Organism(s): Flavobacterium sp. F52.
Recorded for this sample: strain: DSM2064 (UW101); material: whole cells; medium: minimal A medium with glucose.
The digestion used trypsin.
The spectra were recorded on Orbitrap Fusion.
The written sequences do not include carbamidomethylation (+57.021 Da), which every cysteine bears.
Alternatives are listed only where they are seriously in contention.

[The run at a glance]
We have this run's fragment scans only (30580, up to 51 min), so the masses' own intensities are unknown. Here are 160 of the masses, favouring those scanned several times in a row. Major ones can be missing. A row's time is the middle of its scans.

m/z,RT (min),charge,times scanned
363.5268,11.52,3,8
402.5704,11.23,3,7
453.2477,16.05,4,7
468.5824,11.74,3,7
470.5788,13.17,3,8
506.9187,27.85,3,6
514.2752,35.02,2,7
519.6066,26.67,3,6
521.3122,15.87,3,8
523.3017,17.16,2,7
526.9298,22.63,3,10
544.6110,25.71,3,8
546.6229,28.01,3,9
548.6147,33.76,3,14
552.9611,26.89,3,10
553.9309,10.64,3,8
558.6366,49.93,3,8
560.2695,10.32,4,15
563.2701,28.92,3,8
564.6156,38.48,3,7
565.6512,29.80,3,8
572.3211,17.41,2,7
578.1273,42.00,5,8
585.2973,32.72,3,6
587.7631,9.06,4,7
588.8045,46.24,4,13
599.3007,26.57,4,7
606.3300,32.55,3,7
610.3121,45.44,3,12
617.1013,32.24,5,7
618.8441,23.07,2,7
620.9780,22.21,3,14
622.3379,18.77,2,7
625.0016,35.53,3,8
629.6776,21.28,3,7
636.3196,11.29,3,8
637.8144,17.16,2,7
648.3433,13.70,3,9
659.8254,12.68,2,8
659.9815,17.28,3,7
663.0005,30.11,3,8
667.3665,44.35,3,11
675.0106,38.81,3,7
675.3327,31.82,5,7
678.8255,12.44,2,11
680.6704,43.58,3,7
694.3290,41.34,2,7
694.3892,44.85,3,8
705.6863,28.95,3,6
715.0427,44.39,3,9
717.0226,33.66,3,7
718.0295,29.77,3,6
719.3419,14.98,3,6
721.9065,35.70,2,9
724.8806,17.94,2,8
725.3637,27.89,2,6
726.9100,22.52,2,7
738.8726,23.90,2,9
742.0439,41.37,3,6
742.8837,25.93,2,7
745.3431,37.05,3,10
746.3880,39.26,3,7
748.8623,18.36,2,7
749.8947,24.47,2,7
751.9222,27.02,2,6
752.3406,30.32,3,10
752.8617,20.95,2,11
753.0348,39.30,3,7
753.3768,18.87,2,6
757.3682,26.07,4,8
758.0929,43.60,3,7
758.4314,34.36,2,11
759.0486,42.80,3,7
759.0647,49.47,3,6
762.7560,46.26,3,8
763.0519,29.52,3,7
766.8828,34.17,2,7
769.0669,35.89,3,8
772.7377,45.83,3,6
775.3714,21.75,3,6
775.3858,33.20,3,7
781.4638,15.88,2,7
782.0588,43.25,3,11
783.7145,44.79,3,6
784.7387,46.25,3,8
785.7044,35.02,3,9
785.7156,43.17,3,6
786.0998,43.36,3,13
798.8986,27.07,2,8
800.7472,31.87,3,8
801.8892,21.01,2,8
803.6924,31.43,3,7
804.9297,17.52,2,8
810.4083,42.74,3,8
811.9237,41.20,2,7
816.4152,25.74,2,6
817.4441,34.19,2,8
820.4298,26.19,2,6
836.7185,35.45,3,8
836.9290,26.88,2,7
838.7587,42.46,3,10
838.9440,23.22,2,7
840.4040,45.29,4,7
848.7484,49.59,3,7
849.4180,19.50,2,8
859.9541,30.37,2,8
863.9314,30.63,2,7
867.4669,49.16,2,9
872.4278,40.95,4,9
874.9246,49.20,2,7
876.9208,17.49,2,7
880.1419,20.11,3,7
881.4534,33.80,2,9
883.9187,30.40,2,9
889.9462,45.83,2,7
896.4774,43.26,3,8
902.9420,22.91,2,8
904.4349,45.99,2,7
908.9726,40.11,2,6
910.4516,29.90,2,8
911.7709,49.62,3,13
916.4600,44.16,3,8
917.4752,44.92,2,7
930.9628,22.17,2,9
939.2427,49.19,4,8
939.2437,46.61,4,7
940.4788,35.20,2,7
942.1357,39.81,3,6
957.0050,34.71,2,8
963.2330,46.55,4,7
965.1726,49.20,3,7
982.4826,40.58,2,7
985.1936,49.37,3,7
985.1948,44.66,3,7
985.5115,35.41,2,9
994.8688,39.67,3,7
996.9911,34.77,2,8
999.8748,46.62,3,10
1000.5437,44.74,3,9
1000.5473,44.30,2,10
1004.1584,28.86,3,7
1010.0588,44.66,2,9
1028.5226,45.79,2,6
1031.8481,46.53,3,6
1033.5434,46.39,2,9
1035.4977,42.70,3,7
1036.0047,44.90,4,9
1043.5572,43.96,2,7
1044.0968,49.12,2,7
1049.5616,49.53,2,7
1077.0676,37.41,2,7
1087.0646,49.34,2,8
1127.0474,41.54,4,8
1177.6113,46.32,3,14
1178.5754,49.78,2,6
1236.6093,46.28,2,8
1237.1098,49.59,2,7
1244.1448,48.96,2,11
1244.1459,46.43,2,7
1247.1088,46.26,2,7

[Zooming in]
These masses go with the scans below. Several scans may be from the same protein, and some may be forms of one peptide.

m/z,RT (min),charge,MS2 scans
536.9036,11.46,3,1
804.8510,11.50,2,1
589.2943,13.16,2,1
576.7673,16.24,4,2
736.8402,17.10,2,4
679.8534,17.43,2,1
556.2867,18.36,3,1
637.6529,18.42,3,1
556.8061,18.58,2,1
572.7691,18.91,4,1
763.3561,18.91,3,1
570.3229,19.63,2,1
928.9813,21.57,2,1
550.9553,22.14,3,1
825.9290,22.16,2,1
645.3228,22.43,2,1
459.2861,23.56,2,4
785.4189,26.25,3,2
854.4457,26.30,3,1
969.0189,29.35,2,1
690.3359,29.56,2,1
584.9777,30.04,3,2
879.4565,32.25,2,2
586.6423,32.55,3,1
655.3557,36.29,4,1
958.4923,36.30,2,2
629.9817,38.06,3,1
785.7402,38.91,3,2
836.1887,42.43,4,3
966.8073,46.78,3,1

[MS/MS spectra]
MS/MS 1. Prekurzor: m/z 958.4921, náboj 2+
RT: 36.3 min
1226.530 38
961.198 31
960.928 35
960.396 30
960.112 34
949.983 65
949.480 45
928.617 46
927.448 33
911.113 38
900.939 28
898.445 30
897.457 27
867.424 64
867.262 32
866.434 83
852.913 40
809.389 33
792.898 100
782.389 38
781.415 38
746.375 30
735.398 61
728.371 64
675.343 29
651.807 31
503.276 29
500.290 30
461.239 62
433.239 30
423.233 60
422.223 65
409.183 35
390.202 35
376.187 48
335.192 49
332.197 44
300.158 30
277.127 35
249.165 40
Best hit: AIFEVFGEKNPYVSSTK, probability 0.90
Assignments:
1226.530 38 unassigned
961.198 31 unassigned
960.928 35 unassigned
960.396 30 unassigned
960.112 34 unassigned
949.983 65 prec-NH3++
949.480 45 prec-H2O++
928.617 46 unassigned
927.448 33 unassigned
911.113 38 unassigned
900.939 28 unassigned
898.445 30 unassigned
897.457 27 unassigned
867.424 64 unassigned
867.262 32 unassigned
866.434 83 y15++
852.913 40 unassigned
809.389 33 unassigned
792.898 100 y14++
782.389 38 b14-H2O++
781.415 38 y7
746.375 30 unassigned
735.398 61 unassigned
728.371 64 y13++
675.343 29 unassigned
651.807 31 unassigned
503.276 29 unassigned
500.290 30 unassigned
461.239 62 b4
433.239 30 unassigned
423.233 60 unassigned
422.223 65 y4
409.183 35 unassigned
390.202 35 internal IFE
376.187 48 internal FEV
335.192 49 y3
332.197 44 b3
300.158 30 unassigned
277.127 35 unassigned
249.165 40 unassigned

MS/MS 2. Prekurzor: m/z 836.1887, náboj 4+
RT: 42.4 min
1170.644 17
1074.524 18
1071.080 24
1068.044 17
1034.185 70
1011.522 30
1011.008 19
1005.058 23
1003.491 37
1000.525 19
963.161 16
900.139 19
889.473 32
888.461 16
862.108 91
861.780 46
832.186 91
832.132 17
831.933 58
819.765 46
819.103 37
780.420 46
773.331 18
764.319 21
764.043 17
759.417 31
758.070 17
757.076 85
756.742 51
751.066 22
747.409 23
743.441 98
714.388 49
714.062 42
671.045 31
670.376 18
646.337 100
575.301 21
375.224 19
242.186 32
Best hit: LKTDYVDLFLLHRPSPLMQADEIAEAVEK, probability 0.90
Assignments:
1170.644 17 unassigned
1074.524 18 y10
1071.080 24 unassigned
1068.044 17 unassigned
1034.185 70 y27+++
1011.522 30 unassigned
1011.008 19 y18++
1005.058 23 b17++
1003.491 37 y9
1000.525 19 unassigned
963.161 16 unassigned
900.139 19 unassigned
889.473 32 unassigned
888.461 16 y8
862.108 91 b22+++ isotope
861.780 46 b22+++
832.186 91 prec-NH3++++ isotope
832.132 17 unassigned
831.933 58 prec-NH3++++
819.765 46 unassigned
819.103 37 unassigned
780.420 46 b20+++
773.331 18 unassigned
764.319 21 unassigned
764.043 17 unassigned
759.417 31 y7
758.070 17 unassigned
757.076 85 b19+++ isotope
756.742 51 b19+++
751.066 22 unassigned
747.409 23 unassigned
743.441 98 unassigned
714.388 49 unassigned
714.062 42 b18+++
671.045 31 unassigned
670.376 18 b17+++
646.337 100 y6
575.301 21 y5
375.224 19 y3
242.186 32 b2

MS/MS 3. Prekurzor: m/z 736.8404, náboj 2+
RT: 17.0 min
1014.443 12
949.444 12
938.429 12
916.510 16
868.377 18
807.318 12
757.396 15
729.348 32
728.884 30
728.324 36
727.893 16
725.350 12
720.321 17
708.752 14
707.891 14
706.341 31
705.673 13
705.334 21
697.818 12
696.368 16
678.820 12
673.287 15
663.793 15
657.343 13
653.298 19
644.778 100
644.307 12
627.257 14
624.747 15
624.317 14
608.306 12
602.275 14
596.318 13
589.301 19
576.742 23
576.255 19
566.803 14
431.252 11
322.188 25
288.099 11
Best hit: ALHHYMDTWNGK, probability 0.99
Assignments:
1014.443 12 y8
949.444 12 unassigned
938.429 12 unassigned
916.510 16 unassigned
868.377 18 b7
807.318 12 unassigned
757.396 15 unassigned
729.348 32 unassigned
728.884 30 unassigned
728.324 36 prec-NH3++
727.893 16 unassigned
725.350 12 unassigned
720.321 17 y6
708.752 14 unassigned
707.891 14 unassigned
706.341 31 unassigned
705.673 13 unassigned
705.334 21 unassigned
697.818 12 unassigned
696.368 16 unassigned
678.820 12 unassigned
673.287 15 unassigned
663.793 15 b11++
657.343 13 unassigned
653.298 19 unassigned
644.778 100 y10++
644.307 12 unassigned
627.257 14 unassigned
624.747 15 unassigned
624.317 14 unassigned
608.306 12 unassigned
602.275 14 unassigned
596.318 13 unassigned
589.301 19 unassigned
576.742 23 unassigned
576.255 19 y9++
566.803 14 unassigned
431.252 11 unassigned
322.188 25 b3
288.099 11 unassigned

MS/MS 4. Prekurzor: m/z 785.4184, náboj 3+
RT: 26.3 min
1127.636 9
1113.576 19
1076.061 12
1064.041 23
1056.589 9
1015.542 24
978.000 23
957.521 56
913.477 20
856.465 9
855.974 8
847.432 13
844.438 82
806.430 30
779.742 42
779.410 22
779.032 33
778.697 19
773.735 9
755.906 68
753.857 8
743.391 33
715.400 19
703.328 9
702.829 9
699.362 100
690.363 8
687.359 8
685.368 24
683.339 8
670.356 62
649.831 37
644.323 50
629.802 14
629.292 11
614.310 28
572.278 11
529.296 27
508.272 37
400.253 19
Best hit: KVGSETIKGDPDAVLTVDEPVGK, probability 0.99
Protein: Protein TonB (SAMN02927916_4369, A0ABY0M3P1, Flavobacterium anhuiense)
Assignments:
1127.636 9 y11
1113.576 19 y22++
1076.061 12 b21++
1064.041 23 y21++
1056.589 9 y10
1015.542 24 b10
978.000 23 b19++
957.521 56 y9
913.477 20 b18++
856.465 9 unassigned
855.974 8 unassigned
847.432 13 unassigned
844.438 82 y8
806.430 30 b16++
779.742 42 prec-NH3+++
779.410 22 prec-H2O+++
779.032 33 unassigned
778.697 19 unassigned
773.735 9 unassigned
755.906 68 b15++
753.857 8 unassigned
743.391 33 y7
715.400 19 b7
703.328 9 unassigned
702.829 9 unassigned
699.362 100 b14++
690.363 8 b14-H2O++
687.359 8 unassigned
685.368 24 unassigned
683.339 8 unassigned
670.356 62 y13++
649.831 37 b13++
644.323 50 y6
629.802 14 unassigned
629.292 11 unassigned
614.310 28 b12++
572.278 11 unassigned
529.296 27 y5
508.272 37 b10++
400.253 19 y4

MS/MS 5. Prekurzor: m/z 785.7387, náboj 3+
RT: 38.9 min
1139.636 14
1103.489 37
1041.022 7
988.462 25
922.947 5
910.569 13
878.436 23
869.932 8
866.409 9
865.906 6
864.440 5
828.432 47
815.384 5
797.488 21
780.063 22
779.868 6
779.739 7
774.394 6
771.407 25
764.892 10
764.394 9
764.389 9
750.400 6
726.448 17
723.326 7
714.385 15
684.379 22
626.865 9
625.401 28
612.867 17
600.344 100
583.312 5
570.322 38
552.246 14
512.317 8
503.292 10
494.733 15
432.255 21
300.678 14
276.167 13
Best hit: VKGNLLTALNDIDCGGNPAGVTR, probability 0.99
Assignments:
1139.636 14 b11
1103.489 37 y11
1041.022 7 unassigned
988.462 25 y10
922.947 5 unassigned
910.569 13 b9
878.436 23 b17++
869.932 8 b17-NH3++
866.409 9 y17++ isotope
865.906 6 y17++
864.440 5 unassigned
828.432 47 y9
815.384 5 y16++
797.488 21 b8
780.063 22 prec-NH3+++
779.868 6 y15++
779.739 7 prec-H2O+++
774.394 6 unassigned
771.407 25 y8
764.892 10 b14++ isotope
764.394 9 b14++
764.389 9 unassigned
750.400 6 unassigned
726.448 17 b7
723.326 7 y14++
714.385 15 y7
684.379 22 b13++
626.865 9 b12++
625.401 28 b6
612.867 17 unassigned
600.344 100 y6
583.312 5 y6-NH3
570.322 38 b11++
552.246 14 y11++
512.317 8 b5
503.292 10 y5
494.733 15 y10++
432.255 21 y4
300.678 14 y6++
276.167 13 y2

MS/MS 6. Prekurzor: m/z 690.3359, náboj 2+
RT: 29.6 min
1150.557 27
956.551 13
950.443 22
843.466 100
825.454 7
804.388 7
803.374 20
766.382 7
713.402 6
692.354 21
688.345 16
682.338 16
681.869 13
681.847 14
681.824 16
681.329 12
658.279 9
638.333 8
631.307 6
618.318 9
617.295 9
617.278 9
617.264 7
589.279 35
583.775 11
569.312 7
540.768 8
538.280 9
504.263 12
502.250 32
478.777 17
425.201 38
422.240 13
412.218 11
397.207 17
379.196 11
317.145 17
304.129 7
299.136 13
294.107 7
Best hit: TQSLFDVSPEEK, probability 0.99
Assignments:
1150.557 27 y10
956.551 13 unassigned
950.443 22 y8
843.466 100 unassigned
825.454 7 unassigned
804.388 7 unassigned
803.374 20 y7
766.382 7 unassigned
713.402 6 unassigned
692.354 21 unassigned
688.345 16 y6
682.338 16 unassigned
681.869 13 unassigned
681.847 14 unassigned
681.824 16 prec-NH3++
681.329 12 prec-H2O++
658.279 9 unassigned
638.333 8 unassigned
631.307 6 unassigned
618.318 9 unassigned
617.295 9 unassigned
617.278 9 unassigned
617.264 7 unassigned
589.279 35 y5
583.775 11 unassigned
569.312 7 unassigned
540.768 8 unassigned
538.280 9 unassigned
504.263 12 unassigned
502.250 32 y4
478.777 17 unassigned
425.201 38 unassigned
422.240 13 unassigned
412.218 11 b4-H2O
397.207 17 unassigned
379.196 11 unassigned
317.145 17 b3
304.129 7 unassigned
299.136 13 b3-H2O
294.107 7 unassigned

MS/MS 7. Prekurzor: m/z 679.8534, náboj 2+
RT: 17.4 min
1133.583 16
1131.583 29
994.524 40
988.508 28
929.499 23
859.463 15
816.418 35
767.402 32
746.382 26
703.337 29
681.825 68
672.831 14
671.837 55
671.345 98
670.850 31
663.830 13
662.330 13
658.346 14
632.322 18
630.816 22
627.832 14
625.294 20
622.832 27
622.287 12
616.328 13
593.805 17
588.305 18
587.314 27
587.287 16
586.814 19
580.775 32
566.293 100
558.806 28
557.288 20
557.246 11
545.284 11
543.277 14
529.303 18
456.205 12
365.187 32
Best hit: NLPVRPTTDMSK, probability 0.85; alternatively NLPVRPTTDM[+15.9949]AK, probability 0.05
Protein: N6-adenine-specific methylase (NU08_2749, A0A444VX58, Flavobacterium anhuiense)
Assignments for the leading candidate:
1133.583 16 unassigned
1131.583 29 y10
994.524 40 b9
988.508 28 unassigned
929.499 23 unassigned
859.463 15 unassigned
816.418 35 unassigned
767.402 32 unassigned
746.382 26 unassigned
703.337 29 unassigned
681.825 68 unassigned
672.831 14 unassigned
671.837 55 unassigned
671.345 98 prec-NH3++
670.850 31 prec-H2O++
663.830 13 unassigned
662.330 13 unassigned
658.346 14 unassigned
632.322 18 unassigned
630.816 22 unassigned
627.832 14 unassigned
625.294 20 unassigned
622.832 27 y11++
622.287 12 unassigned
616.328 13 unassigned
593.805 17 unassigned
588.305 18 unassigned
587.314 27 unassigned
587.287 16 unassigned
586.814 19 unassigned
580.775 32 unassigned
566.293 100 y10++
558.806 28 unassigned
557.288 20 y10-H2O++
557.246 11 unassigned
545.284 11 unassigned
543.277 14 unassigned
529.303 18 unassigned
456.205 12 unassigned
365.187 32 y3

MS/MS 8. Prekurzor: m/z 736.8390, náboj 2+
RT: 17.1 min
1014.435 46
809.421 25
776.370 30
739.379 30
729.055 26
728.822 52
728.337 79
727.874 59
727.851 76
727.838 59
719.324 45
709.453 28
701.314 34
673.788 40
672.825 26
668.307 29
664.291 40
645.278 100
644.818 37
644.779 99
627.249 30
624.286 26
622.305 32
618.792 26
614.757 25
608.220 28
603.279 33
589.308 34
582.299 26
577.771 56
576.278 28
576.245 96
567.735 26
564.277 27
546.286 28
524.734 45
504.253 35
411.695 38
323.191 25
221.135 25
Same precursor as scan 3 and at about the same time. Recurring here: scan 3's y8, y9++ and y10++.
Best hit: ALHHYMDTWNGK, probability 0.99
Assignments:
1014.435 46 y8
809.421 25 unassigned
776.370 30 unassigned
739.379 30 unassigned
729.055 26 unassigned
728.822 52 unassigned
728.337 79 prec-NH3++
727.874 59 unassigned
727.851 76 unassigned
727.838 59 prec-H2O++
719.324 45 unassigned
709.453 28 unassigned
701.314 34 y11++
673.788 40 unassigned
672.825 26 unassigned
668.307 29 unassigned
664.291 40 unassigned
645.278 100 y10++ isotope
644.818 37 unassigned
644.779 99 y10++
627.249 30 unassigned
624.286 26 unassigned
622.305 32 b5
618.792 26 unassigned
614.757 25 unassigned
608.220 28 unassigned
603.279 33 unassigned
589.308 34 unassigned
582.299 26 unassigned
577.771 56 unassigned
576.278 28 unassigned
576.245 96 y9++
567.735 26 y9-NH3++
564.277 27 unassigned
546.286 28 unassigned
524.734 45 unassigned
504.253 35 y4
411.695 38 unassigned
323.191 25 unassigned
221.135 25 unassigned

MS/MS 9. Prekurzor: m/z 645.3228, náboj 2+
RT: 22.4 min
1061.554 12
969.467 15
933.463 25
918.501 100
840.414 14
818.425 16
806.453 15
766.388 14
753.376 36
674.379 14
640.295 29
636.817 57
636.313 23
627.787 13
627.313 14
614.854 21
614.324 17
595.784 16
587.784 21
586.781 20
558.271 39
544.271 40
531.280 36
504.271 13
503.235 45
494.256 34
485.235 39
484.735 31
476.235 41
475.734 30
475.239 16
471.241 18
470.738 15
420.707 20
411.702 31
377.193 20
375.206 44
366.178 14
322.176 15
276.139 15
Best hit: HLDHHLSQFGV, probability 0.99
Assignments:
1061.554 12 unassigned
969.467 15 unassigned
933.463 25 unassigned
918.501 100 unassigned
840.414 14 b7
818.425 16 unassigned
806.453 15 unassigned
766.388 14 unassigned
753.376 36 b6
674.379 14 unassigned
640.295 29 b5
636.817 57 prec-NH3++
636.313 23 prec-H2O++
627.787 13 unassigned
627.313 14 unassigned
614.854 21 unassigned
614.324 17 unassigned
595.784 16 unassigned
587.784 21 unassigned
586.781 20 b10++
558.271 39 b9++
544.271 40 unassigned
531.280 36 unassigned
504.271 13 unassigned
503.235 45 b4
494.256 34 unassigned
485.235 39 unassigned
484.735 31 b8++
476.235 41 unassigned
475.734 30 b8-H2O++
475.239 16 a4
471.241 18 unassigned
470.738 15 unassigned
420.707 20 b7++
411.702 31 b7-H2O++
377.193 20 b6++
375.206 44 unassigned
366.178 14 b3
322.176 15 y3
276.139 15 unassigned

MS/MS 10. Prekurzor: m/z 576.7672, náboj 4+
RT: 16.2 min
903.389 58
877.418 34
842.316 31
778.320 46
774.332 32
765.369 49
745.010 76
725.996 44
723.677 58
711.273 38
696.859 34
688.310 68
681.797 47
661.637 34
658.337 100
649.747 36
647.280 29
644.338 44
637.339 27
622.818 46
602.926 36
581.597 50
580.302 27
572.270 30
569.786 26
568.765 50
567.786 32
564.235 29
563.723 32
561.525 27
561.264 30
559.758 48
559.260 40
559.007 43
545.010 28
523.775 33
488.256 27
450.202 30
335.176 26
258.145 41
Best hit: AGIEKHELKGDHFMM[+15.9949]NDGMK, probability 0.90; alternatively AGIEKHELKGDHFM[+15.9949]MNDGMK, probability 0.10
Assignments for the leading candidate:
903.389 58 y15++
877.418 34 unassigned
842.316 31 y7
778.320 46 y7-CH4SO
774.332 32 unassigned
765.369 49 unassigned
745.010 76 y19+++
725.996 44 y18+++
723.677 58 unassigned
711.273 38 y6
696.859 34 unassigned
688.310 68 y17+++
681.797 47 unassigned
661.637 34 unassigned
658.337 100 b12++
649.747 36 y11++
647.280 29 y6-CH4SO
644.338 44 unassigned
637.339 27 unassigned
622.818 46 unassigned
602.926 36 unassigned
581.597 50 unassigned
580.302 27 unassigned
572.270 30 prec-H2O++++
569.786 26 unassigned
568.765 50 unassigned
567.786 32 unassigned
564.235 29 y5
563.723 32 y9++
561.525 27 unassigned
561.264 30 unassigned
559.758 48 unassigned
559.260 40 y19++++ isotope
559.007 43 y19++++
545.010 28 unassigned
523.775 33 b10-NH3++
488.256 27 b13+++
450.202 30 y4
335.176 26 y3
258.145 41 internal EK

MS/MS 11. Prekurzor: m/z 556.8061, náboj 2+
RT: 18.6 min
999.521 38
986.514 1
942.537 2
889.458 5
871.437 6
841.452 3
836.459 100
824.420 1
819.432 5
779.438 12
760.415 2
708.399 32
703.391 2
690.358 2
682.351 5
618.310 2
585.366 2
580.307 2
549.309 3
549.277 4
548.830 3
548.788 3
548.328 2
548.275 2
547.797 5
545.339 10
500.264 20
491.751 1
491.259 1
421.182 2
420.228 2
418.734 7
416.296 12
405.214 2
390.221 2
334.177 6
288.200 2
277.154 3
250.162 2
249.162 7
Best hit: IYGAYELRK, probability 0.99
Protein: Protein TonB (SAMN02927916_4369, A0ABY0M3P1, Flavobacterium anhuiense)
Assignments:
999.521 38 y8
986.514 1 unassigned
942.537 2 unassigned
889.458 5 unassigned
871.437 6 unassigned
841.452 3 unassigned
836.459 100 y7
824.420 1 unassigned
819.432 5 y7-NH3
779.438 12 y6
760.415 2 unassigned
708.399 32 y5
703.391 2 unassigned
690.358 2 unassigned
682.351 5 unassigned
618.310 2 unassigned
585.366 2 unassigned
580.307 2 unassigned
549.309 3 unassigned
549.277 4 unassigned
548.830 3 unassigned
548.788 3 unassigned
548.328 2 unassigned
548.275 2 unassigned
547.797 5 prec-H2O++
545.339 10 y4
500.264 20 y8++
491.751 1 y8-NH3++
491.259 1 y8-H2O++
421.182 2 unassigned
420.228 2 unassigned
418.734 7 y7++
416.296 12 y3
405.214 2 b4
390.221 2 y6++
334.177 6 b3
288.200 2 unassigned
277.154 3 b2
250.162 2 unassigned
249.162 7 a2

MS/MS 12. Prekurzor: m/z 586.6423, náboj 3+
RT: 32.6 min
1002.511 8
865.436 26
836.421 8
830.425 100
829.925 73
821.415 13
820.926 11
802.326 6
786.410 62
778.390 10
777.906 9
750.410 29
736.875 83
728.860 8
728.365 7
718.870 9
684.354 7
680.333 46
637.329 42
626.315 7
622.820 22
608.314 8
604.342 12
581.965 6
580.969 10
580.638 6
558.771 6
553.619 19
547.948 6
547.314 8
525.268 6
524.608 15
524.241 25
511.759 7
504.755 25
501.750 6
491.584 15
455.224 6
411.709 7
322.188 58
Best hit: VSVLDKNHDLLSDFR, probability 0.99
Assignments:
1002.511 8 y8
865.436 26 y7
836.421 8 unassigned
830.425 100 y14++ isotope
829.925 73 y14++
821.415 13 y14-NH3++
820.926 11 y14-H2O++
802.326 6 unassigned
786.410 62 y13++
778.390 10 unassigned
777.906 9 y13-NH3++
750.410 29 y6
736.875 83 y12++
728.860 8 y12-NH3++ isotope
728.365 7 y12-NH3++
718.870 9 b13++
684.354 7 unassigned
680.333 46 y11++
637.329 42 y5
626.315 7 unassigned
622.820 22 y10++
608.314 8 unassigned
604.342 12 unassigned
581.965 6 unassigned
580.969 10 prec-NH3+++
580.638 6 prec-H2O+++
558.771 6 y9++
553.619 19 y14+++
547.948 6 unassigned
547.314 8 unassigned
525.268 6 unassigned
524.608 15 y13+++
524.241 25 y4
511.759 7 unassigned
504.755 25 b9++
501.750 6 y8++
491.584 15 y12+++
455.224 6 unassigned
411.709 7 unassigned
322.188 58 y2

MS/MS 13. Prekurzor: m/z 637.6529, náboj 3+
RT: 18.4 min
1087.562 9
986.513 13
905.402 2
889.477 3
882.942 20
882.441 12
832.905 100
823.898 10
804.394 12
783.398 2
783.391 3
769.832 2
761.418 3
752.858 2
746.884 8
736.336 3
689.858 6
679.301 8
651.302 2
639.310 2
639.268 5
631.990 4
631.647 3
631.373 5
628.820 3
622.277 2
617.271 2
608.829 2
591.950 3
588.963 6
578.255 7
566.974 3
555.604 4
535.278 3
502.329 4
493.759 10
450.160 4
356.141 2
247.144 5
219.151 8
Best hit: FVGN[+0.9840]NYKTPEEEGLKGK, probability 0.90; alternatively FVGNN[+0.9840]YKTPEEEGLKGK, probability 0.10
Protein: Protein TonB (SAMN02927916_4369, A0ABY0M3P1, Flavobacterium anhuiense)
Assignments for the leading candidate:
1087.562 9 y10
986.513 13 y9
905.402 2 unassigned
889.477 3 unassigned
882.942 20 y16++ isotope
882.441 12 y16++
832.905 100 y15++
823.898 10 y15-H2O++
804.394 12 y14++
783.398 2 unassigned
783.391 3 unassigned
769.832 2 unassigned
761.418 3 unassigned
752.858 2 unassigned
746.884 8 y13++
736.336 3 unassigned
689.858 6 y12++
679.301 8 unassigned
651.302 2 unassigned
639.310 2 unassigned
639.268 5 unassigned
631.990 4 unassigned
631.647 3 prec-H2O+++
631.373 5 y6
628.820 3 unassigned
622.277 2 unassigned
617.271 2 unassigned
608.829 2 unassigned
591.950 3 unassigned
588.963 6 unassigned
578.255 7 unassigned
566.974 3 unassigned
555.604 4 y15+++
535.278 3 y10-H2O++
502.329 4 y5
493.759 10 y9++
450.160 4 internal GN[+0.9840]NY
356.141 2 unassigned
247.144 5 b2
219.151 8 a2

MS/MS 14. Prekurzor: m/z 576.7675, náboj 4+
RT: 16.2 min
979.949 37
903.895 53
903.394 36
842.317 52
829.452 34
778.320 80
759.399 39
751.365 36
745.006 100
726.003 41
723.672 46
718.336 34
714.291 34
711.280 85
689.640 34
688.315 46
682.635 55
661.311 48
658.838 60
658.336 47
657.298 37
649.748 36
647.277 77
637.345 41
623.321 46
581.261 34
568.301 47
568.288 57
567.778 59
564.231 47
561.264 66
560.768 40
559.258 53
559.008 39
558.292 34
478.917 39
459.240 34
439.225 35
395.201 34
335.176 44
The same precursor as scan 10 and at about the same time. Recurring here: that scan's y6, y7, y11++, y15++, y17+++, y18+++, y19+++ and y19++++.
Best hit: AGIEKHELKGDHFMM[+15.9949]NDGMK, probability 0.75; alternatively AGIEKHELKGDHFMMNDGM[+15.9949]K, probability 0.05; alternatively AGIEKHELKGDHFM[+15.9949]MNDGMK, probability 0.05
Assignments for the leading candidate:
979.949 37 unassigned
903.895 53 y15++ isotope
903.394 36 y15++
842.317 52 y7
829.452 34 unassigned
778.320 80 y7-CH4SO
759.399 39 unassigned
751.365 36 unassigned
745.006 100 y19+++
726.003 41 y18+++
723.672 46 unassigned
718.336 34 unassigned
714.291 34 unassigned
711.280 85 y6
689.640 34 unassigned
688.315 46 y17+++
682.635 55 unassigned
661.311 48 unassigned
658.838 60 b12++ isotope
658.336 47 b12++
657.298 37 b17+++
649.748 36 y11++
647.277 77 y6-CH4SO
637.345 41 unassigned
623.321 46 unassigned
581.261 34 unassigned
568.301 47 unassigned
568.288 57 unassigned
567.778 59 unassigned
564.231 47 unassigned
561.264 66 unassigned
560.768 40 prec-CH4SO++++
559.258 53 y19++++ isotope
559.008 39 y19++++
558.292 34 unassigned
478.917 39 unassigned
459.240 34 unassigned
439.225 35 b12+++
395.201 34 internal EKH
335.176 44 y3

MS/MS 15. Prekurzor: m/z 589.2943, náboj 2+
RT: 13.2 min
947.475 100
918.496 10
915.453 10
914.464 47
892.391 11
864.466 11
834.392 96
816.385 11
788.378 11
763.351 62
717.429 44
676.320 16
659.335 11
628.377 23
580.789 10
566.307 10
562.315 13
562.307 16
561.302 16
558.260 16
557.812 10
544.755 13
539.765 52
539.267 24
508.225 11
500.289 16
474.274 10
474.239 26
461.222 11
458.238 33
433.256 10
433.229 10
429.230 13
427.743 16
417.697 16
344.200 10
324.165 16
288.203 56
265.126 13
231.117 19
Best hit: VMLASDEKER, probability 0.99
Assignments:
947.475 100 y8
918.496 10 unassigned
915.453 10 unassigned
914.464 47 unassigned
892.391 11 unassigned
864.466 11 unassigned
834.392 96 y7
816.385 11 y7-H2O
788.378 11 unassigned
763.351 62 y6
717.429 44 unassigned
676.320 16 y5
659.335 11 unassigned
628.377 23 unassigned
580.789 10 prec-NH3++
566.307 10 unassigned
562.315 13 unassigned
562.307 16 unassigned
561.302 16 y4
558.260 16 unassigned
557.812 10 unassigned
544.755 13 unassigned
539.765 52 y9++
539.267 24 unassigned
508.225 11 unassigned
500.289 16 unassigned
474.274 10 unassigned
474.239 26 y8++
461.222 11 unassigned
458.238 33 unassigned
433.256 10 unassigned
433.229 10 unassigned
429.230 13 unassigned
427.743 16 unassigned
417.697 16 y7++
344.200 10 b3
324.165 16 unassigned
288.203 56 unassigned
265.126 13 unassigned
231.117 19 b2

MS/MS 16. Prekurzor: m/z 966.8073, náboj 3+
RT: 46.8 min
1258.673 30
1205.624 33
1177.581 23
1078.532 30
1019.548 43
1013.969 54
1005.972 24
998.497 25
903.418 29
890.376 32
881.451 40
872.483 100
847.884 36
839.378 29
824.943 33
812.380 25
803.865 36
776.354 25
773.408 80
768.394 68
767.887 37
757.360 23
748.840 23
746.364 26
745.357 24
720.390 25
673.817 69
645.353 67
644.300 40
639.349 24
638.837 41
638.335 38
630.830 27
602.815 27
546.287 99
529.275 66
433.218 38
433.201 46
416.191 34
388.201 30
Best hit: GTAWLDTGTFNSLMQAGQFVQVLEER, probability 0.85; alternatively GTAWLDTGTFNSLMQAGQFVQVIEER, probability 0.10
Protein: Glucose-1-phosphate thymidylyltransferase (SAMN02927916_3634, A0ABY0LZV4, Flavobacterium anhuiense)
Assignments for the leading candidate:
1258.673 30 unassigned
1205.624 33 unassigned
1177.581 23 unassigned
1078.532 30 unassigned
1019.548 43 y8
1013.969 54 unassigned
1005.972 24 unassigned
998.497 25 y17++
903.418 29 b9
890.376 32 unassigned
881.451 40 unassigned
872.483 100 y7
847.884 36 unassigned
839.378 29 unassigned
824.943 33 unassigned
812.380 25 unassigned
803.865 36 unassigned
776.354 25 unassigned
773.408 80 y6
768.394 68 y13++ isotope
767.887 37 y13++
757.360 23 unassigned
748.840 23 unassigned
746.364 26 unassigned
745.357 24 b7
720.390 25 unassigned
673.817 69 unassigned
645.353 67 y5
644.300 40 b6
639.349 24 unassigned
638.837 41 y11++ isotope
638.335 38 y11++
630.830 27 unassigned
602.815 27 y10++
546.287 99 y4
529.275 66 b5
433.218 38 unassigned
433.201 46 y3
416.191 34 b4
388.201 30 unassigned

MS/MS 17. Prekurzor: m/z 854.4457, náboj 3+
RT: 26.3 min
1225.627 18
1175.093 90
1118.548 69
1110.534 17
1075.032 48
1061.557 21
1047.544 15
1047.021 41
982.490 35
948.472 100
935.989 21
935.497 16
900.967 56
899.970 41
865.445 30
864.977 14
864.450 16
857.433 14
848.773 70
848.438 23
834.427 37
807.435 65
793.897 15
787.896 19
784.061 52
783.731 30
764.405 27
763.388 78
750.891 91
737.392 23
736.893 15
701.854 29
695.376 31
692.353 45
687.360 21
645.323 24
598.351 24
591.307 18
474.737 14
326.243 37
Best hit: IVLSGQYARPTDAQINAATSQTQK, probability 0.99
Assignments:
1225.627 18 unassigned
1175.093 90 y22++
1118.548 69 y21++
1110.534 17 unassigned
1075.032 48 y20++
1061.557 21 y10
1047.544 15 unassigned
1047.021 41 unassigned
982.490 35 y18++
948.472 100 y9
935.989 21 unassigned
935.497 16 b18++
900.967 56 y17++
899.970 41 b17++
865.445 30 y16++
864.977 14 unassigned
864.450 16 b16++
857.433 14 unassigned
848.773 70 prec-NH3+++
848.438 23 prec-H2O+++
834.427 37 y8
807.435 65 b15++
793.897 15 unassigned
787.896 19 unassigned
784.061 52 y22+++ isotope
783.731 30 y22+++
764.405 27 unassigned
763.388 78 y7
750.891 91 b14++
737.392 23 unassigned
736.893 15 unassigned
701.854 29 unassigned
695.376 31 unassigned
692.353 45 y6
687.360 21 unassigned
645.323 24 unassigned
598.351 24 b6
591.307 18 y5
474.737 14 y9++
326.243 37 b3

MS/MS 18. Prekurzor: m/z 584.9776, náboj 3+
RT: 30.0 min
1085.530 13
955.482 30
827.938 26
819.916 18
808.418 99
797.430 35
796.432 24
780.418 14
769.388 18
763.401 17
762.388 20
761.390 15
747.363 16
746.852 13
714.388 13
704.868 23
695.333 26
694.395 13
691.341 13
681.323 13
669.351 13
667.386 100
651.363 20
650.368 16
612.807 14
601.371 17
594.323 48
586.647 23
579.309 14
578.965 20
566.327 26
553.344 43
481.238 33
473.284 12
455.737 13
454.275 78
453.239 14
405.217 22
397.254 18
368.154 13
Best hit: no peptide assigned
A peptide near this m/z would explain some peaks: LTEHIVDFENVGHLK, charge 3, m/z 584.31; its peaks: y3 397.254, y4 454.275, b4 481.238, y5 553.344, b5 594.323, y6 667.386, y7 796.432, b7 808.418, b8 955.482

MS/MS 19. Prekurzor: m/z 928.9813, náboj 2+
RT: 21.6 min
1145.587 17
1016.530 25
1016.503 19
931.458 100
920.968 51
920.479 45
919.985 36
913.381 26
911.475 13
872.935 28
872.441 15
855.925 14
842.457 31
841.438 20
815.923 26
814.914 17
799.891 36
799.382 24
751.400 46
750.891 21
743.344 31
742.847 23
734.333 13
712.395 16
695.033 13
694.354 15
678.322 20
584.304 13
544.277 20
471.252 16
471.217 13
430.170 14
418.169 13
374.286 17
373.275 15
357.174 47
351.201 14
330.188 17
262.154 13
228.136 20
Best hit: INELNKESSPNEELIK, probability 0.99
Assignments:
1145.587 17 y10
1016.530 25 y9
1016.503 19 unassigned
931.458 100 unassigned
920.968 51 unassigned
920.479 45 prec-NH3++
919.985 36 prec-H2O++
913.381 26 unassigned
911.475 13 y8-H2O
872.935 28 y15++ isotope
872.441 15 y15++
855.925 14 b15++
842.457 31 y7
841.438 20 b7
815.923 26 unassigned
814.914 17 unassigned
799.891 36 b14++ isotope
799.382 24 b14++
751.400 46 unassigned
750.891 21 y13++
743.344 31 b13++ isotope
742.847 23 b13++
734.333 13 b13-NH3++
712.395 16 b6
695.033 13 unassigned
694.354 15 y12++
678.322 20 b12++
584.304 13 b5
544.277 20 unassigned
471.252 16 unassigned
471.217 13 internal NELN
430.170 14 unassigned
418.169 13 unassigned
374.286 17 unassigned
373.275 15 y3
357.174 47 b3
351.201 14 unassigned
330.188 17 unassigned
262.154 13 unassigned
228.136 20 b2

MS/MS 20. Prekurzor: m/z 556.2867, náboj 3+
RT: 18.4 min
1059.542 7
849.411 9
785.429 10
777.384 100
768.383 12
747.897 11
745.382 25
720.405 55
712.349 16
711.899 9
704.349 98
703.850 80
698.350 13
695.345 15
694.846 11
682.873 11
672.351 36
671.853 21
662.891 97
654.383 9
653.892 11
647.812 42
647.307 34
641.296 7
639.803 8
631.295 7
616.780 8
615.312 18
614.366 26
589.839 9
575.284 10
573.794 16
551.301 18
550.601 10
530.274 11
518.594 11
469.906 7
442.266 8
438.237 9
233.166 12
Best hit: IFLM[+15.9949]SPLHHHYQK, probability 0.99
Protein: Phospho-N-acetylmuramoyl-pentapeptide-transferase (mraY, A0A444W1G8, Flavobacterium anhuiense)
Assignments:
1059.542 7 y8
849.411 9 y6
785.429 10 unassigned
777.384 100 y12++
768.383 12 y12-H2O++
747.897 11 unassigned
745.382 25 y12-CH4SO++
720.405 55 unassigned
712.349 16 y5
711.899 9 unassigned
704.349 98 y11++ isotope
703.850 80 y11++
698.350 13 unassigned
695.345 15 y11-NH3++
694.846 11 y11-H2O++
682.873 11 unassigned
672.351 36 unassigned
671.853 21 y11-CH4SO++
662.891 97 unassigned
654.383 9 unassigned
653.892 11 unassigned
647.812 42 y10++ isotope
647.307 34 y10++
641.296 7 unassigned
639.803 8 unassigned
631.295 7 unassigned
616.780 8 unassigned
615.312 18 b10++
614.366 26 unassigned
589.839 9 unassigned
575.284 10 y4
573.794 16 y9++
551.301 18 unassigned
550.601 10 unassigned
530.274 11 y8++
518.594 11 y12+++
469.906 7 unassigned
442.266 8 unassigned
438.237 9 y3
233.166 12 a2

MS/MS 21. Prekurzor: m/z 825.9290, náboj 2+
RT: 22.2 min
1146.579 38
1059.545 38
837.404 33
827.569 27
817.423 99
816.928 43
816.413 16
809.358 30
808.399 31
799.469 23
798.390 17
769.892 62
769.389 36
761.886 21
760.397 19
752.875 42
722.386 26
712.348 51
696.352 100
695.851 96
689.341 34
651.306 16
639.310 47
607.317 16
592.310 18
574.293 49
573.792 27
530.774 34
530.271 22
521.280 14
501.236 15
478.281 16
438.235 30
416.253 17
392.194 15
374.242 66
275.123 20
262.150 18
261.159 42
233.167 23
Relative to scan 20, this peptide measures about 15.99 Da lighter. Shared peaks include that scan's y3, y5, y8, y8++ and y9++. Shifted by that mass, divided by the ion's charge: scan 20's b10++ to 607.317, y10++ to 639.310, y11++ to 695.851, y12++ to 769.389.
Best hit: IFLMSPLHHHYQK, probability 0.99
Protein: Phospho-N-acetylmuramoyl-pentapeptide-transferase (mraY, A0A444W1G8, Flavobacterium anhuiense)
Assignments:
1146.579 38 y9
1059.545 38 y8
837.404 33 unassigned
827.569 27 unassigned
817.423 99 prec-NH3++
816.928 43 prec-H2O++
816.413 16 unassigned
809.358 30 unassigned
808.399 31 unassigned
799.469 23 unassigned
798.390 17 unassigned
769.892 62 y12++ isotope
769.389 36 y12++
761.886 21 unassigned
760.397 19 unassigned
752.875 42 b12++
722.386 26 unassigned
712.348 51 y5
696.352 100 y11++ isotope
695.851 96 y11++
689.341 34 unassigned
651.306 16 unassigned
639.310 47 y10++
607.317 16 b10++
592.310 18 b5
574.293 49 unassigned
573.792 27 y9++
530.774 34 unassigned
530.271 22 y8++
521.280 14 unassigned
501.236 15 unassigned
478.281 16 unassigned
438.235 30 y3
416.253 17 unassigned
392.194 15 unassigned
374.242 66 b3
275.123 20 internal HH
262.150 18 unassigned
261.159 42 b2
233.167 23 a2

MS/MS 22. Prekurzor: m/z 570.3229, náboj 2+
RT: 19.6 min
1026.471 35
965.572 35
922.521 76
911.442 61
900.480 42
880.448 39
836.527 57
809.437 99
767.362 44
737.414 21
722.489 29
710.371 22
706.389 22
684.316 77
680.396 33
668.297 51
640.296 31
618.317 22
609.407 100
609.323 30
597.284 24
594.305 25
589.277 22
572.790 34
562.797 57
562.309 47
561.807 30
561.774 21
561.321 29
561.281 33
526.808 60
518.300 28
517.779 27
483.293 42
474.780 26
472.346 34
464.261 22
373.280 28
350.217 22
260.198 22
Best hit: SSENIHVIIK, probability 0.99
Protein: PAS/PAC sensor protein (NU08_4132, A0A444VTC0, Flavobacterium anhuiense)
Assignments:
1026.471 35 unassigned
965.572 35 y8
922.521 76 unassigned
911.442 61 unassigned
900.480 42 unassigned
880.448 39 b8
836.527 57 y7
809.437 99 unassigned
767.362 44 b7
737.414 21 unassigned
722.489 29 y6
710.371 22 unassigned
706.389 22 unassigned
684.316 77 unassigned
680.396 33 unassigned
668.297 51 b6
640.296 31 unassigned
618.317 22 unassigned
609.407 100 y5
609.323 30 unassigned
597.284 24 unassigned
594.305 25 unassigned
589.277 22 unassigned
572.790 34 unassigned
562.797 57 unassigned
562.309 47 unassigned
561.807 30 prec-NH3++
561.774 21 unassigned
561.321 29 prec-H2O++
561.281 33 unassigned
526.808 60 y9++
518.300 28 y9-NH3++
517.779 27 unassigned
483.293 42 y8++
474.780 26 y8-NH3++
472.346 34 y4
464.261 22 internal NIHV
373.280 28 y3
350.217 22 internal IHV
260.198 22 y2
Another precursor seems to contribute: LDGGLSYETGK, charge 2, m/z 570.28; its peaks: y5 597.284, y6 684.316, y9 911.442, y10 1026.471

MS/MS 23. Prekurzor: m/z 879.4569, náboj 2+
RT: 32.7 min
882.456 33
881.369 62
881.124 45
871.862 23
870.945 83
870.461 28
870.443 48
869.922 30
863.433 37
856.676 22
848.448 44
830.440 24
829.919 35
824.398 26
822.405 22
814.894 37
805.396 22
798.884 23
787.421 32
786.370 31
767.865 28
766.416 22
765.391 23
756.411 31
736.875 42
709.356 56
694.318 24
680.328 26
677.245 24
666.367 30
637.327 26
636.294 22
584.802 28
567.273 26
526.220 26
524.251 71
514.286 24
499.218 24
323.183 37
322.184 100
The same neutral mass as scan 12, in a different charge state and at about the same time. Shared peaks include scan 12's y2, y4, y5, y11++, y12++ and y14++.
Best hit: VSVLDKNHDLLSDFR, probability 0.99
Assignments:
882.456 33 unassigned
881.369 62 unassigned
881.124 45 unassigned
871.862 23 unassigned
870.945 83 prec-NH3++
870.461 28 prec-H2O++
870.443 48 unassigned
869.922 30 unassigned
863.433 37 unassigned
856.676 22 unassigned
848.448 44 unassigned
830.440 24 unassigned
829.919 35 y14++
824.398 26 unassigned
822.405 22 unassigned
814.894 37 unassigned
805.396 22 unassigned
798.884 23 unassigned
787.421 32 unassigned
786.370 31 unassigned
767.865 28 unassigned
766.416 22 unassigned
765.391 23 unassigned
756.411 31 b7
736.875 42 y12++
709.356 56 unassigned
694.318 24 unassigned
680.328 26 y11++
677.245 24 unassigned
666.367 30 unassigned
637.327 26 y5
636.294 22 unassigned
584.802 28 unassigned
567.273 26 unassigned
526.220 26 unassigned
524.251 71 y4
514.286 24 b5
499.218 24 unassigned
323.183 37 unassigned
322.184 100 y2

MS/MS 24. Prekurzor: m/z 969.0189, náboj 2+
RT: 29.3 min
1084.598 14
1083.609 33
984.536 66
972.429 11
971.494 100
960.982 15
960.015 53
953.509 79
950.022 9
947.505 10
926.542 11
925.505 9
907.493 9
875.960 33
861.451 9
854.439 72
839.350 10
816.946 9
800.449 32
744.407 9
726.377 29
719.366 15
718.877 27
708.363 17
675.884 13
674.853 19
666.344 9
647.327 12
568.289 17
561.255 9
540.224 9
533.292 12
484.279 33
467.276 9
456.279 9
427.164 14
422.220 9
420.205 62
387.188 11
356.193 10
Best hit: SVTTLSHQVPSPGLLSDAK, probability 0.99
Assignments:
1084.598 14 unassigned
1083.609 33 y11
984.536 66 y10
972.429 11 unassigned
971.494 100 unassigned
960.982 15 unassigned
960.015 53 prec-H2O++
953.509 79 b9
950.022 9 unassigned
947.505 10 unassigned
926.542 11 unassigned
925.505 9 y18++
907.493 9 unassigned
875.960 33 y17++
861.451 9 unassigned
854.439 72 b8
839.350 10 unassigned
816.946 9 y16-NH3++
800.449 32 y8
744.407 9 unassigned
726.377 29 b7
719.366 15 unassigned
718.877 27 unassigned
708.363 17 b7-H2O
675.884 13 unassigned
674.853 19 y13++
666.344 9 y13-NH3++
647.327 12 unassigned
568.289 17 unassigned
561.255 9 unassigned
540.224 9 unassigned
533.292 12 y5
484.279 33 b5-H2O
467.276 9 unassigned
456.279 9 unassigned
427.164 14 unassigned
422.220 9 unassigned
420.205 62 y4
387.188 11 internal LSDA
356.193 10 unassigned

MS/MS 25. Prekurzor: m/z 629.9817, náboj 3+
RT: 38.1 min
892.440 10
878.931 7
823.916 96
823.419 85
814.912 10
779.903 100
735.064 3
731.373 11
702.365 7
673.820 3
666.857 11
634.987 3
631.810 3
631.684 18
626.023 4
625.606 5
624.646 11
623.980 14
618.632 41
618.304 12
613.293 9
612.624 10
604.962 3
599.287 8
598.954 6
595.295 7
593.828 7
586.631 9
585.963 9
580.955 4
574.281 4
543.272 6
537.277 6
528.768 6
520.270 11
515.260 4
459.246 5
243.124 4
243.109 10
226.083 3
Best hit: NQSPEFLQEIKDHFR, probability 0.99
Assignments:
892.440 10 unassigned
878.931 7 y14-NH3++
823.916 96 y13++ isotope
823.419 85 y13++
814.912 10 y13-NH3++
779.903 100 y12++
735.064 3 unassigned
731.373 11 y11++
702.365 7 y5
673.820 3 unassigned
666.857 11 y10++
634.987 3 unassigned
631.810 3 unassigned
631.684 18 unassigned
626.023 4 unassigned
625.606 5 unassigned
624.646 11 unassigned
623.980 14 prec-H2O+++
618.632 41 unassigned
618.304 12 unassigned
613.293 9 unassigned
612.624 10 unassigned
604.962 3 unassigned
599.287 8 unassigned
598.954 6 unassigned
595.295 7 unassigned
593.828 7 unassigned
586.631 9 unassigned
585.963 9 unassigned
580.955 4 unassigned
574.281 4 unassigned
543.272 6 unassigned
537.277 6 unassigned
528.768 6 unassigned
520.270 11 y12+++
515.260 4 unassigned
459.246 5 y3
243.124 4 unassigned
243.109 10 b2
226.083 3 b2-NH3

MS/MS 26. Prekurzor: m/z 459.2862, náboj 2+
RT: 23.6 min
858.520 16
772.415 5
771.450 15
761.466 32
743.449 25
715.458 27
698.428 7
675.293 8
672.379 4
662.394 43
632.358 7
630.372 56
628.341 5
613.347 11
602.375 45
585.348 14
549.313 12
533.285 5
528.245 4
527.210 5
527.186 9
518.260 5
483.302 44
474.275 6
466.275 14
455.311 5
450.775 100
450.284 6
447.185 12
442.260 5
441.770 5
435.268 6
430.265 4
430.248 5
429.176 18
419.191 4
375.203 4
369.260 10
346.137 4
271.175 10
Best hit: RVINFLR, probability 0.99
Protein: Phospho-N-acetylmuramoyl-pentapeptide-transferase (mraY, A0A444W1G8, Flavobacterium anhuiense)
Assignments:
858.520 16 unassigned
772.415 5 unassigned
771.450 15 unassigned
761.466 32 y6
743.449 25 b6
715.458 27 a6
698.428 7 unassigned
675.293 8 unassigned
672.379 4 unassigned
662.394 43 y5
632.358 7 unassigned
630.372 56 b5
628.341 5 unassigned
613.347 11 b5-NH3
602.375 45 a5
585.348 14 unassigned
549.313 12 y4
533.285 5 unassigned
528.245 4 unassigned
527.210 5 unassigned
527.186 9 unassigned
518.260 5 unassigned
483.302 44 b4
474.275 6 unassigned
466.275 14 b4-NH3
455.311 5 a4
450.775 100 prec-NH3++
450.284 6 prec-H2O++
447.185 12 unassigned
442.260 5 unassigned
441.770 5 unassigned
435.268 6 y3
430.265 4 unassigned
430.248 5 unassigned
429.176 18 unassigned
419.191 4 unassigned
375.203 4 internal INF
369.260 10 b3
346.137 4 unassigned
271.175 10 y2-NH3

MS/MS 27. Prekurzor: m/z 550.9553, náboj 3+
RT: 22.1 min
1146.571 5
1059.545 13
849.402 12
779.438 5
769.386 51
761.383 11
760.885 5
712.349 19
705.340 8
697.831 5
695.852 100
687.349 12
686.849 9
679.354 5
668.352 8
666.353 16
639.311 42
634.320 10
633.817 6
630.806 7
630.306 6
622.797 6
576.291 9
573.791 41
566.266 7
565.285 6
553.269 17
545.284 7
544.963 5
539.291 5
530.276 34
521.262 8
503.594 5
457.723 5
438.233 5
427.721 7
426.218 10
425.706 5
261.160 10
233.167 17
Same neutral mass as scan 21, at another charge and at about the same time. Shared peaks include scan 21's y5, y8, y8++, y9, y9++, y10++, y11++ and y12++.
Best hit: IFLMSPLHHHYQK, probability 0.99
Protein: Phospho-N-acetylmuramoyl-pentapeptide-transferase (mraY, A0A444W1G8, Flavobacterium anhuiense)
Assignments:
1146.571 5 y9
1059.545 13 y8
849.402 12 y6
779.438 5 unassigned
769.386 51 y12++
761.383 11 unassigned
760.885 5 unassigned
712.349 19 y5
705.340 8 unassigned
697.831 5 unassigned
695.852 100 y11++
687.349 12 y11-H2O++ isotope
686.849 9 y11-H2O++
679.354 5 unassigned
668.352 8 unassigned
666.353 16 unassigned
639.311 42 y10++
634.320 10 unassigned
633.817 6 unassigned
630.806 7 y10-H2O++ isotope
630.306 6 y10-H2O++
622.797 6 unassigned
576.291 9 unassigned
573.791 41 y9++
566.266 7 unassigned
565.285 6 unassigned
553.269 17 unassigned
545.284 7 prec-NH3+++
544.963 5 unassigned
539.291 5 unassigned
530.276 34 y8++
521.262 8 unassigned
503.594 5 unassigned
457.723 5 unassigned
438.233 5 y3
427.721 7 unassigned
426.218 10 unassigned
425.706 5 unassigned
261.160 10 b2
233.167 17 a2

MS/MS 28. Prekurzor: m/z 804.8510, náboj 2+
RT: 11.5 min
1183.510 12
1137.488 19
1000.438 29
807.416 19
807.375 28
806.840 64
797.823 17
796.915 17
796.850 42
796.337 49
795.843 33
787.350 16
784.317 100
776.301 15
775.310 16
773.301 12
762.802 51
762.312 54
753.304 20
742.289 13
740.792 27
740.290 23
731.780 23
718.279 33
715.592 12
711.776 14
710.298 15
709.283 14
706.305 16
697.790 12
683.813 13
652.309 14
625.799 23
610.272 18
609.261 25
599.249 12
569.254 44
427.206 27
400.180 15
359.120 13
Best hit: NEDIHSSNIGDHDR, probability 0.90
Assignments:
1183.510 12 unassigned
1137.488 19 y10
1000.438 29 y9
807.416 19 unassigned
807.375 28 unassigned
806.840 64 unassigned
797.823 17 unassigned
796.915 17 unassigned
796.850 42 unassigned
796.337 49 prec-NH3++
795.843 33 prec-H2O++
787.350 16 unassigned
784.317 100 unassigned
776.301 15 unassigned
775.310 16 unassigned
773.301 12 unassigned
762.802 51 unassigned
762.312 54 unassigned
753.304 20 unassigned
742.289 13 unassigned
740.792 27 unassigned
740.290 23 unassigned
731.780 23 unassigned
718.279 33 unassigned
715.592 12 unassigned
711.776 14 unassigned
710.298 15 unassigned
709.283 14 b13-NH3++
706.305 16 unassigned
697.790 12 unassigned
683.813 13 unassigned
652.309 14 unassigned
625.799 23 y11++
610.272 18 unassigned
609.261 25 b5
599.249 12 y5
569.254 44 y10++
427.206 27 y3
400.180 15 internal NIGD
359.120 13 b3

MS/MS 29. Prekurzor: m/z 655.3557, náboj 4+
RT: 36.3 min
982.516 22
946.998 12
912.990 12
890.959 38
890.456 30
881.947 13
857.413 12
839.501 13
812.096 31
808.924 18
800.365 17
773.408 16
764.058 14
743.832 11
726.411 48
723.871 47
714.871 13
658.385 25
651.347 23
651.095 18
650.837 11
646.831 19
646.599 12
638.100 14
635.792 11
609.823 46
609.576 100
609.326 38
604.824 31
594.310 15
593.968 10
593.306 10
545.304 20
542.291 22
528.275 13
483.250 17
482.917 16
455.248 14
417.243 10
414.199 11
Best hit: AIKNDIAIYAVHTALDNHLQGVNK, probability 0.99
Assignments:
982.516 22 y18++
946.998 12 y17++
912.990 12 unassigned
890.959 38 y16++ isotope
890.456 30 y16++
881.947 13 y16-NH3++
857.413 12 unassigned
839.501 13 b8
812.096 31 y22+++
808.924 18 y15++
800.365 17 unassigned
773.408 16 y14++
764.058 14 unassigned
743.832 11 unassigned
726.411 48 b7
723.871 47 y13++
714.871 13 y13-H2O++
658.385 25 y6
651.347 23 prec-NH3++++ isotope
651.095 18 prec-NH3++++
650.837 11 unassigned
646.831 19 y12-NH3++
646.599 12 unassigned
638.100 14 unassigned
635.792 11 unassigned
609.823 46 y22++++ 2nd isotope
609.576 100 y22++++ isotope
609.326 38 y22++++
604.824 31 y11++
594.310 15 unassigned
593.968 10 y16+++
593.306 10 unassigned
545.304 20 y5
542.291 22 b5
528.275 13 y5-NH3
483.250 17 y13+++ isotope
482.917 16 y13+++
455.248 14 y8++
417.243 10 y4
414.199 11 internal NDIA

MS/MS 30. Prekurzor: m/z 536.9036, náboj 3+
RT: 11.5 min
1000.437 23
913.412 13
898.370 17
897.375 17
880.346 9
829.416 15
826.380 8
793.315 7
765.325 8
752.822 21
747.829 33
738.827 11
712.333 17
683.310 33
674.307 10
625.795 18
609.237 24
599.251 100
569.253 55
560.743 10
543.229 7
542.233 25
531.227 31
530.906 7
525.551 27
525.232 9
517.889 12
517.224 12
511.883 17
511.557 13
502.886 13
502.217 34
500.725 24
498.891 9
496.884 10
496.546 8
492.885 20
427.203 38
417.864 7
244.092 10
The same neutral mass as scan 28, at another charge and at about the same time. Shared peaks include that scan's y3, y5, y9, y10++ and y11++.
Best hit: NEDIHSSNIGDHDR, probability 0.99
Assignments:
1000.437 23 y9
913.412 13 y8
898.370 17 unassigned
897.375 17 b8
880.346 9 b8-NH3
829.416 15 unassigned
826.380 8 y7
793.315 7 unassigned
765.325 8 unassigned
752.822 21 unassigned
747.829 33 y13++
738.827 11 y13-H2O++
712.333 17 y6
683.310 33 y12++
674.307 10 y12-H2O++
625.795 18 y11++
609.237 24 unassigned
599.251 100 y5
569.253 55 y10++
560.743 10 y10-NH3++
543.229 7 unassigned
542.233 25 y4
531.227 31 prec-NH3+++
530.906 7 prec-H2O+++
525.551 27 unassigned
525.232 9 b10-H2O++
517.889 12 unassigned
517.224 12 unassigned
511.883 17 unassigned
511.557 13 unassigned
502.886 13 unassigned
502.217 34 unassigned
500.725 24 y9++
498.891 9 y13+++
496.884 10 unassigned
496.546 8 unassigned
492.885 20 unassigned
427.203 38 y3
417.864 7 unassigned
244.092 10 b2

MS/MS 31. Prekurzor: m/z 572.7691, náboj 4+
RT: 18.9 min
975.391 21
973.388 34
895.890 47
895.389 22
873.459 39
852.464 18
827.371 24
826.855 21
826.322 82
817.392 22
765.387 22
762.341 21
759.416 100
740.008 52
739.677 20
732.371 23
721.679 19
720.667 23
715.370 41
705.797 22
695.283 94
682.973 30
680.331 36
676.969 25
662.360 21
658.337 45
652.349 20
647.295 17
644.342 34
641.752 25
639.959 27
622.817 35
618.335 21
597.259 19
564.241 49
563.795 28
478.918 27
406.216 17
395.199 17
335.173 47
Compared with scan 10, the neutral mass is about 15.99 Da lighter. Recurring here: scan 10's b12++, y3 and y5. Shifted by that mass, divided by the ion's charge: that scan's y6 to 695.283, y7 to 826.322, y11++ to 641.752, y15++ to 895.389, y17+++ to 682.973.
Best hit: AGIEKHELKGDHFMMNDGMK, probability 0.99
Assignments:
975.391 21 unassigned
973.388 34 y8
895.890 47 unassigned
895.389 22 y15++
873.459 39 unassigned
852.464 18 unassigned
827.371 24 unassigned
826.855 21 y14++
826.322 82 y7
817.392 22 unassigned
765.387 22 b7
762.341 21 y13++
759.416 100 unassigned
740.008 52 y19+++ isotope
739.677 20 y19+++
732.371 23 unassigned
721.679 19 unassigned
720.667 23 y18+++
715.370 41 unassigned
705.797 22 y12++
695.283 94 y6
682.973 30 y17+++
680.331 36 unassigned
676.969 25 unassigned
662.360 21 unassigned
658.337 45 b12++
652.349 20 unassigned
647.295 17 unassigned
644.342 34 unassigned
641.752 25 y11++
639.959 27 y16+++
622.817 35 unassigned
618.335 21 b6-H2O
597.259 19 y15+++
564.241 49 y5
563.795 28 unassigned
478.918 27 unassigned
406.216 17 unassigned
395.199 17 internal EKH
335.173 47 y3

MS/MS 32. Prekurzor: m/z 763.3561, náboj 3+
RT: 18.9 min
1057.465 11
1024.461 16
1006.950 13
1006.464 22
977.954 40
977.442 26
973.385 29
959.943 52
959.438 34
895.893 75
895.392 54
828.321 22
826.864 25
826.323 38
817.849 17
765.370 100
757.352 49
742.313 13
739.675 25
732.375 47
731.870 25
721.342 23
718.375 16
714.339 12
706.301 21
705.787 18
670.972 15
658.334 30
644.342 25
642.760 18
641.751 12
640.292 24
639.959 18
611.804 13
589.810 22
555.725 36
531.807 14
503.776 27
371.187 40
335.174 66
Same neutral mass as scan 31, in a different charge state and at about the same time. Shared peaks include that scan's b12++, y3, y7, y8, y11++, y14++, y15++ and y19+++.
Best hit: AGIEKHELKGDHFMMNDGMK, probability 0.90
Assignments:
1057.465 11 unassigned
1024.461 16 unassigned
1006.950 13 unassigned
1006.464 22 unassigned
977.954 40 unassigned
977.442 26 b17++
973.385 29 y8
959.943 52 y16++ isotope
959.438 34 y16++
895.893 75 y15++ isotope
895.392 54 y15++
828.321 22 unassigned
826.864 25 y14++
826.323 38 y7
817.849 17 y14-H2O++
765.370 100 unassigned
757.352 49 prec-H2O+++
742.313 13 unassigned
739.675 25 y19+++
732.375 47 unassigned
731.870 25 b13++
721.342 23 unassigned
718.375 16 unassigned
714.339 12 unassigned
706.301 21 unassigned
705.787 18 unassigned
670.972 15 unassigned
658.334 30 b12++
644.342 25 unassigned
642.760 18 unassigned
641.751 12 y11++
640.292 24 unassigned
639.959 18 unassigned
611.804 13 unassigned
589.810 22 b11++
555.725 36 y9++
531.807 14 unassigned
503.776 27 unassigned
371.187 40 b4
335.174 66 y3

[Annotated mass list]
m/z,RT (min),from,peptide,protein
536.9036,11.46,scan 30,NEDIHSSNIGDHDR,-
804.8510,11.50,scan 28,NEDIHSSNIGDHDR,-
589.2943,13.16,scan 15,VMLASDEKER,-
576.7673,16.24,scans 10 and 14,AGIEKHELKGDHFMM[+15.9949]NDGMK (site uncertain),-
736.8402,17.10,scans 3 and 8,ALHHYMDTWNGK,-
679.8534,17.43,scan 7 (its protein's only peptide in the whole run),NLPVRPTTDMSK,N6-adenine-specific methylase (A0A444VX58) (rests on one peptide)
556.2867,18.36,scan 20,IFLM[+15.9949]SPLHHHYQK,mraY
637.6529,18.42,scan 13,FVGN[+0.9840]NYKTPEEEGLKGK (site uncertain),Protein TonB (A0ABY0M3P1)
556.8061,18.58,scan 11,IYGAYELRK,Protein TonB (A0ABY0M3P1)
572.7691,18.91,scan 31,AGIEKHELKGDHFMMNDGMK,-
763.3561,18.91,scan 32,AGIEKHELKGDHFMMNDGMK,-
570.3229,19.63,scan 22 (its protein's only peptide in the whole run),SSENIHVIIK,PAS/PAC sensor protein (A0A444VTC0) (rests on one peptide)
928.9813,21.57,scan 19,INELNKESSPNEELIK,-
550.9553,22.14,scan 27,IFLMSPLHHHYQK,mraY
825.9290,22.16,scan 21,IFLMSPLHHHYQK,mraY
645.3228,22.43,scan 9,HLDHHLSQFGV,-
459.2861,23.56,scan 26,RVINFLR,mraY
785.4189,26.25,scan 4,KVGSETIKGDPDAVLTVDEPVGK,Protein TonB (A0ABY0M3P1)
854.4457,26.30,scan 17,IVLSGQYARPTDAQINAATSQTQK,-
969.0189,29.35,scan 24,SVTTLSHQVPSPGLLSDAK,-
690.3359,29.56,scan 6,TQSLFDVSPEEK,-
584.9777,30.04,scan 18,unassigned,-
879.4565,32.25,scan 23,VSVLDKNHDLLSDFR,-
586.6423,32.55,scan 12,VSVLDKNHDLLSDFR,-
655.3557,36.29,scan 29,AIKNDIAIYAVHTALDNHLQGVNK,-
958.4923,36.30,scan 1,AIFEVFGEKNPYVSSTK,-
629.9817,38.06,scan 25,NQSPEFLQEIKDHFR,-
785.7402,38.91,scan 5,VKGNLLTALNDIDCGGNPAGVTR,-
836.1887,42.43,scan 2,LKTDYVDLFLLHRPSPLMQADEIAEAVEK,-
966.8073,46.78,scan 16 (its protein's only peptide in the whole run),GTAWLDTGTFNSLMQAGQFVQVLEER,Glucose-1-phosphate thymidylyltransferase (A0ABY0LZV4) (rests on one peptide)

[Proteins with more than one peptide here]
- Scans 4, 11 and 13: 3 peptides of Protein TonB (SAMN02927916_4369, A0ABY0M3P1, Flavobacterium anhuiense). These scans cover residues 21-29, 130-152 and 187-203 of its 267 residues.
- Scans 20, 21, 26 and 27: 2 peptides of Phospho-N-acetylmuramoyl-pentapeptide-transferase (mraY, A0A444W1G8, Flavobacterium anhuiense). These scans cover residues 45-51 and 368-380 of its 410 residues.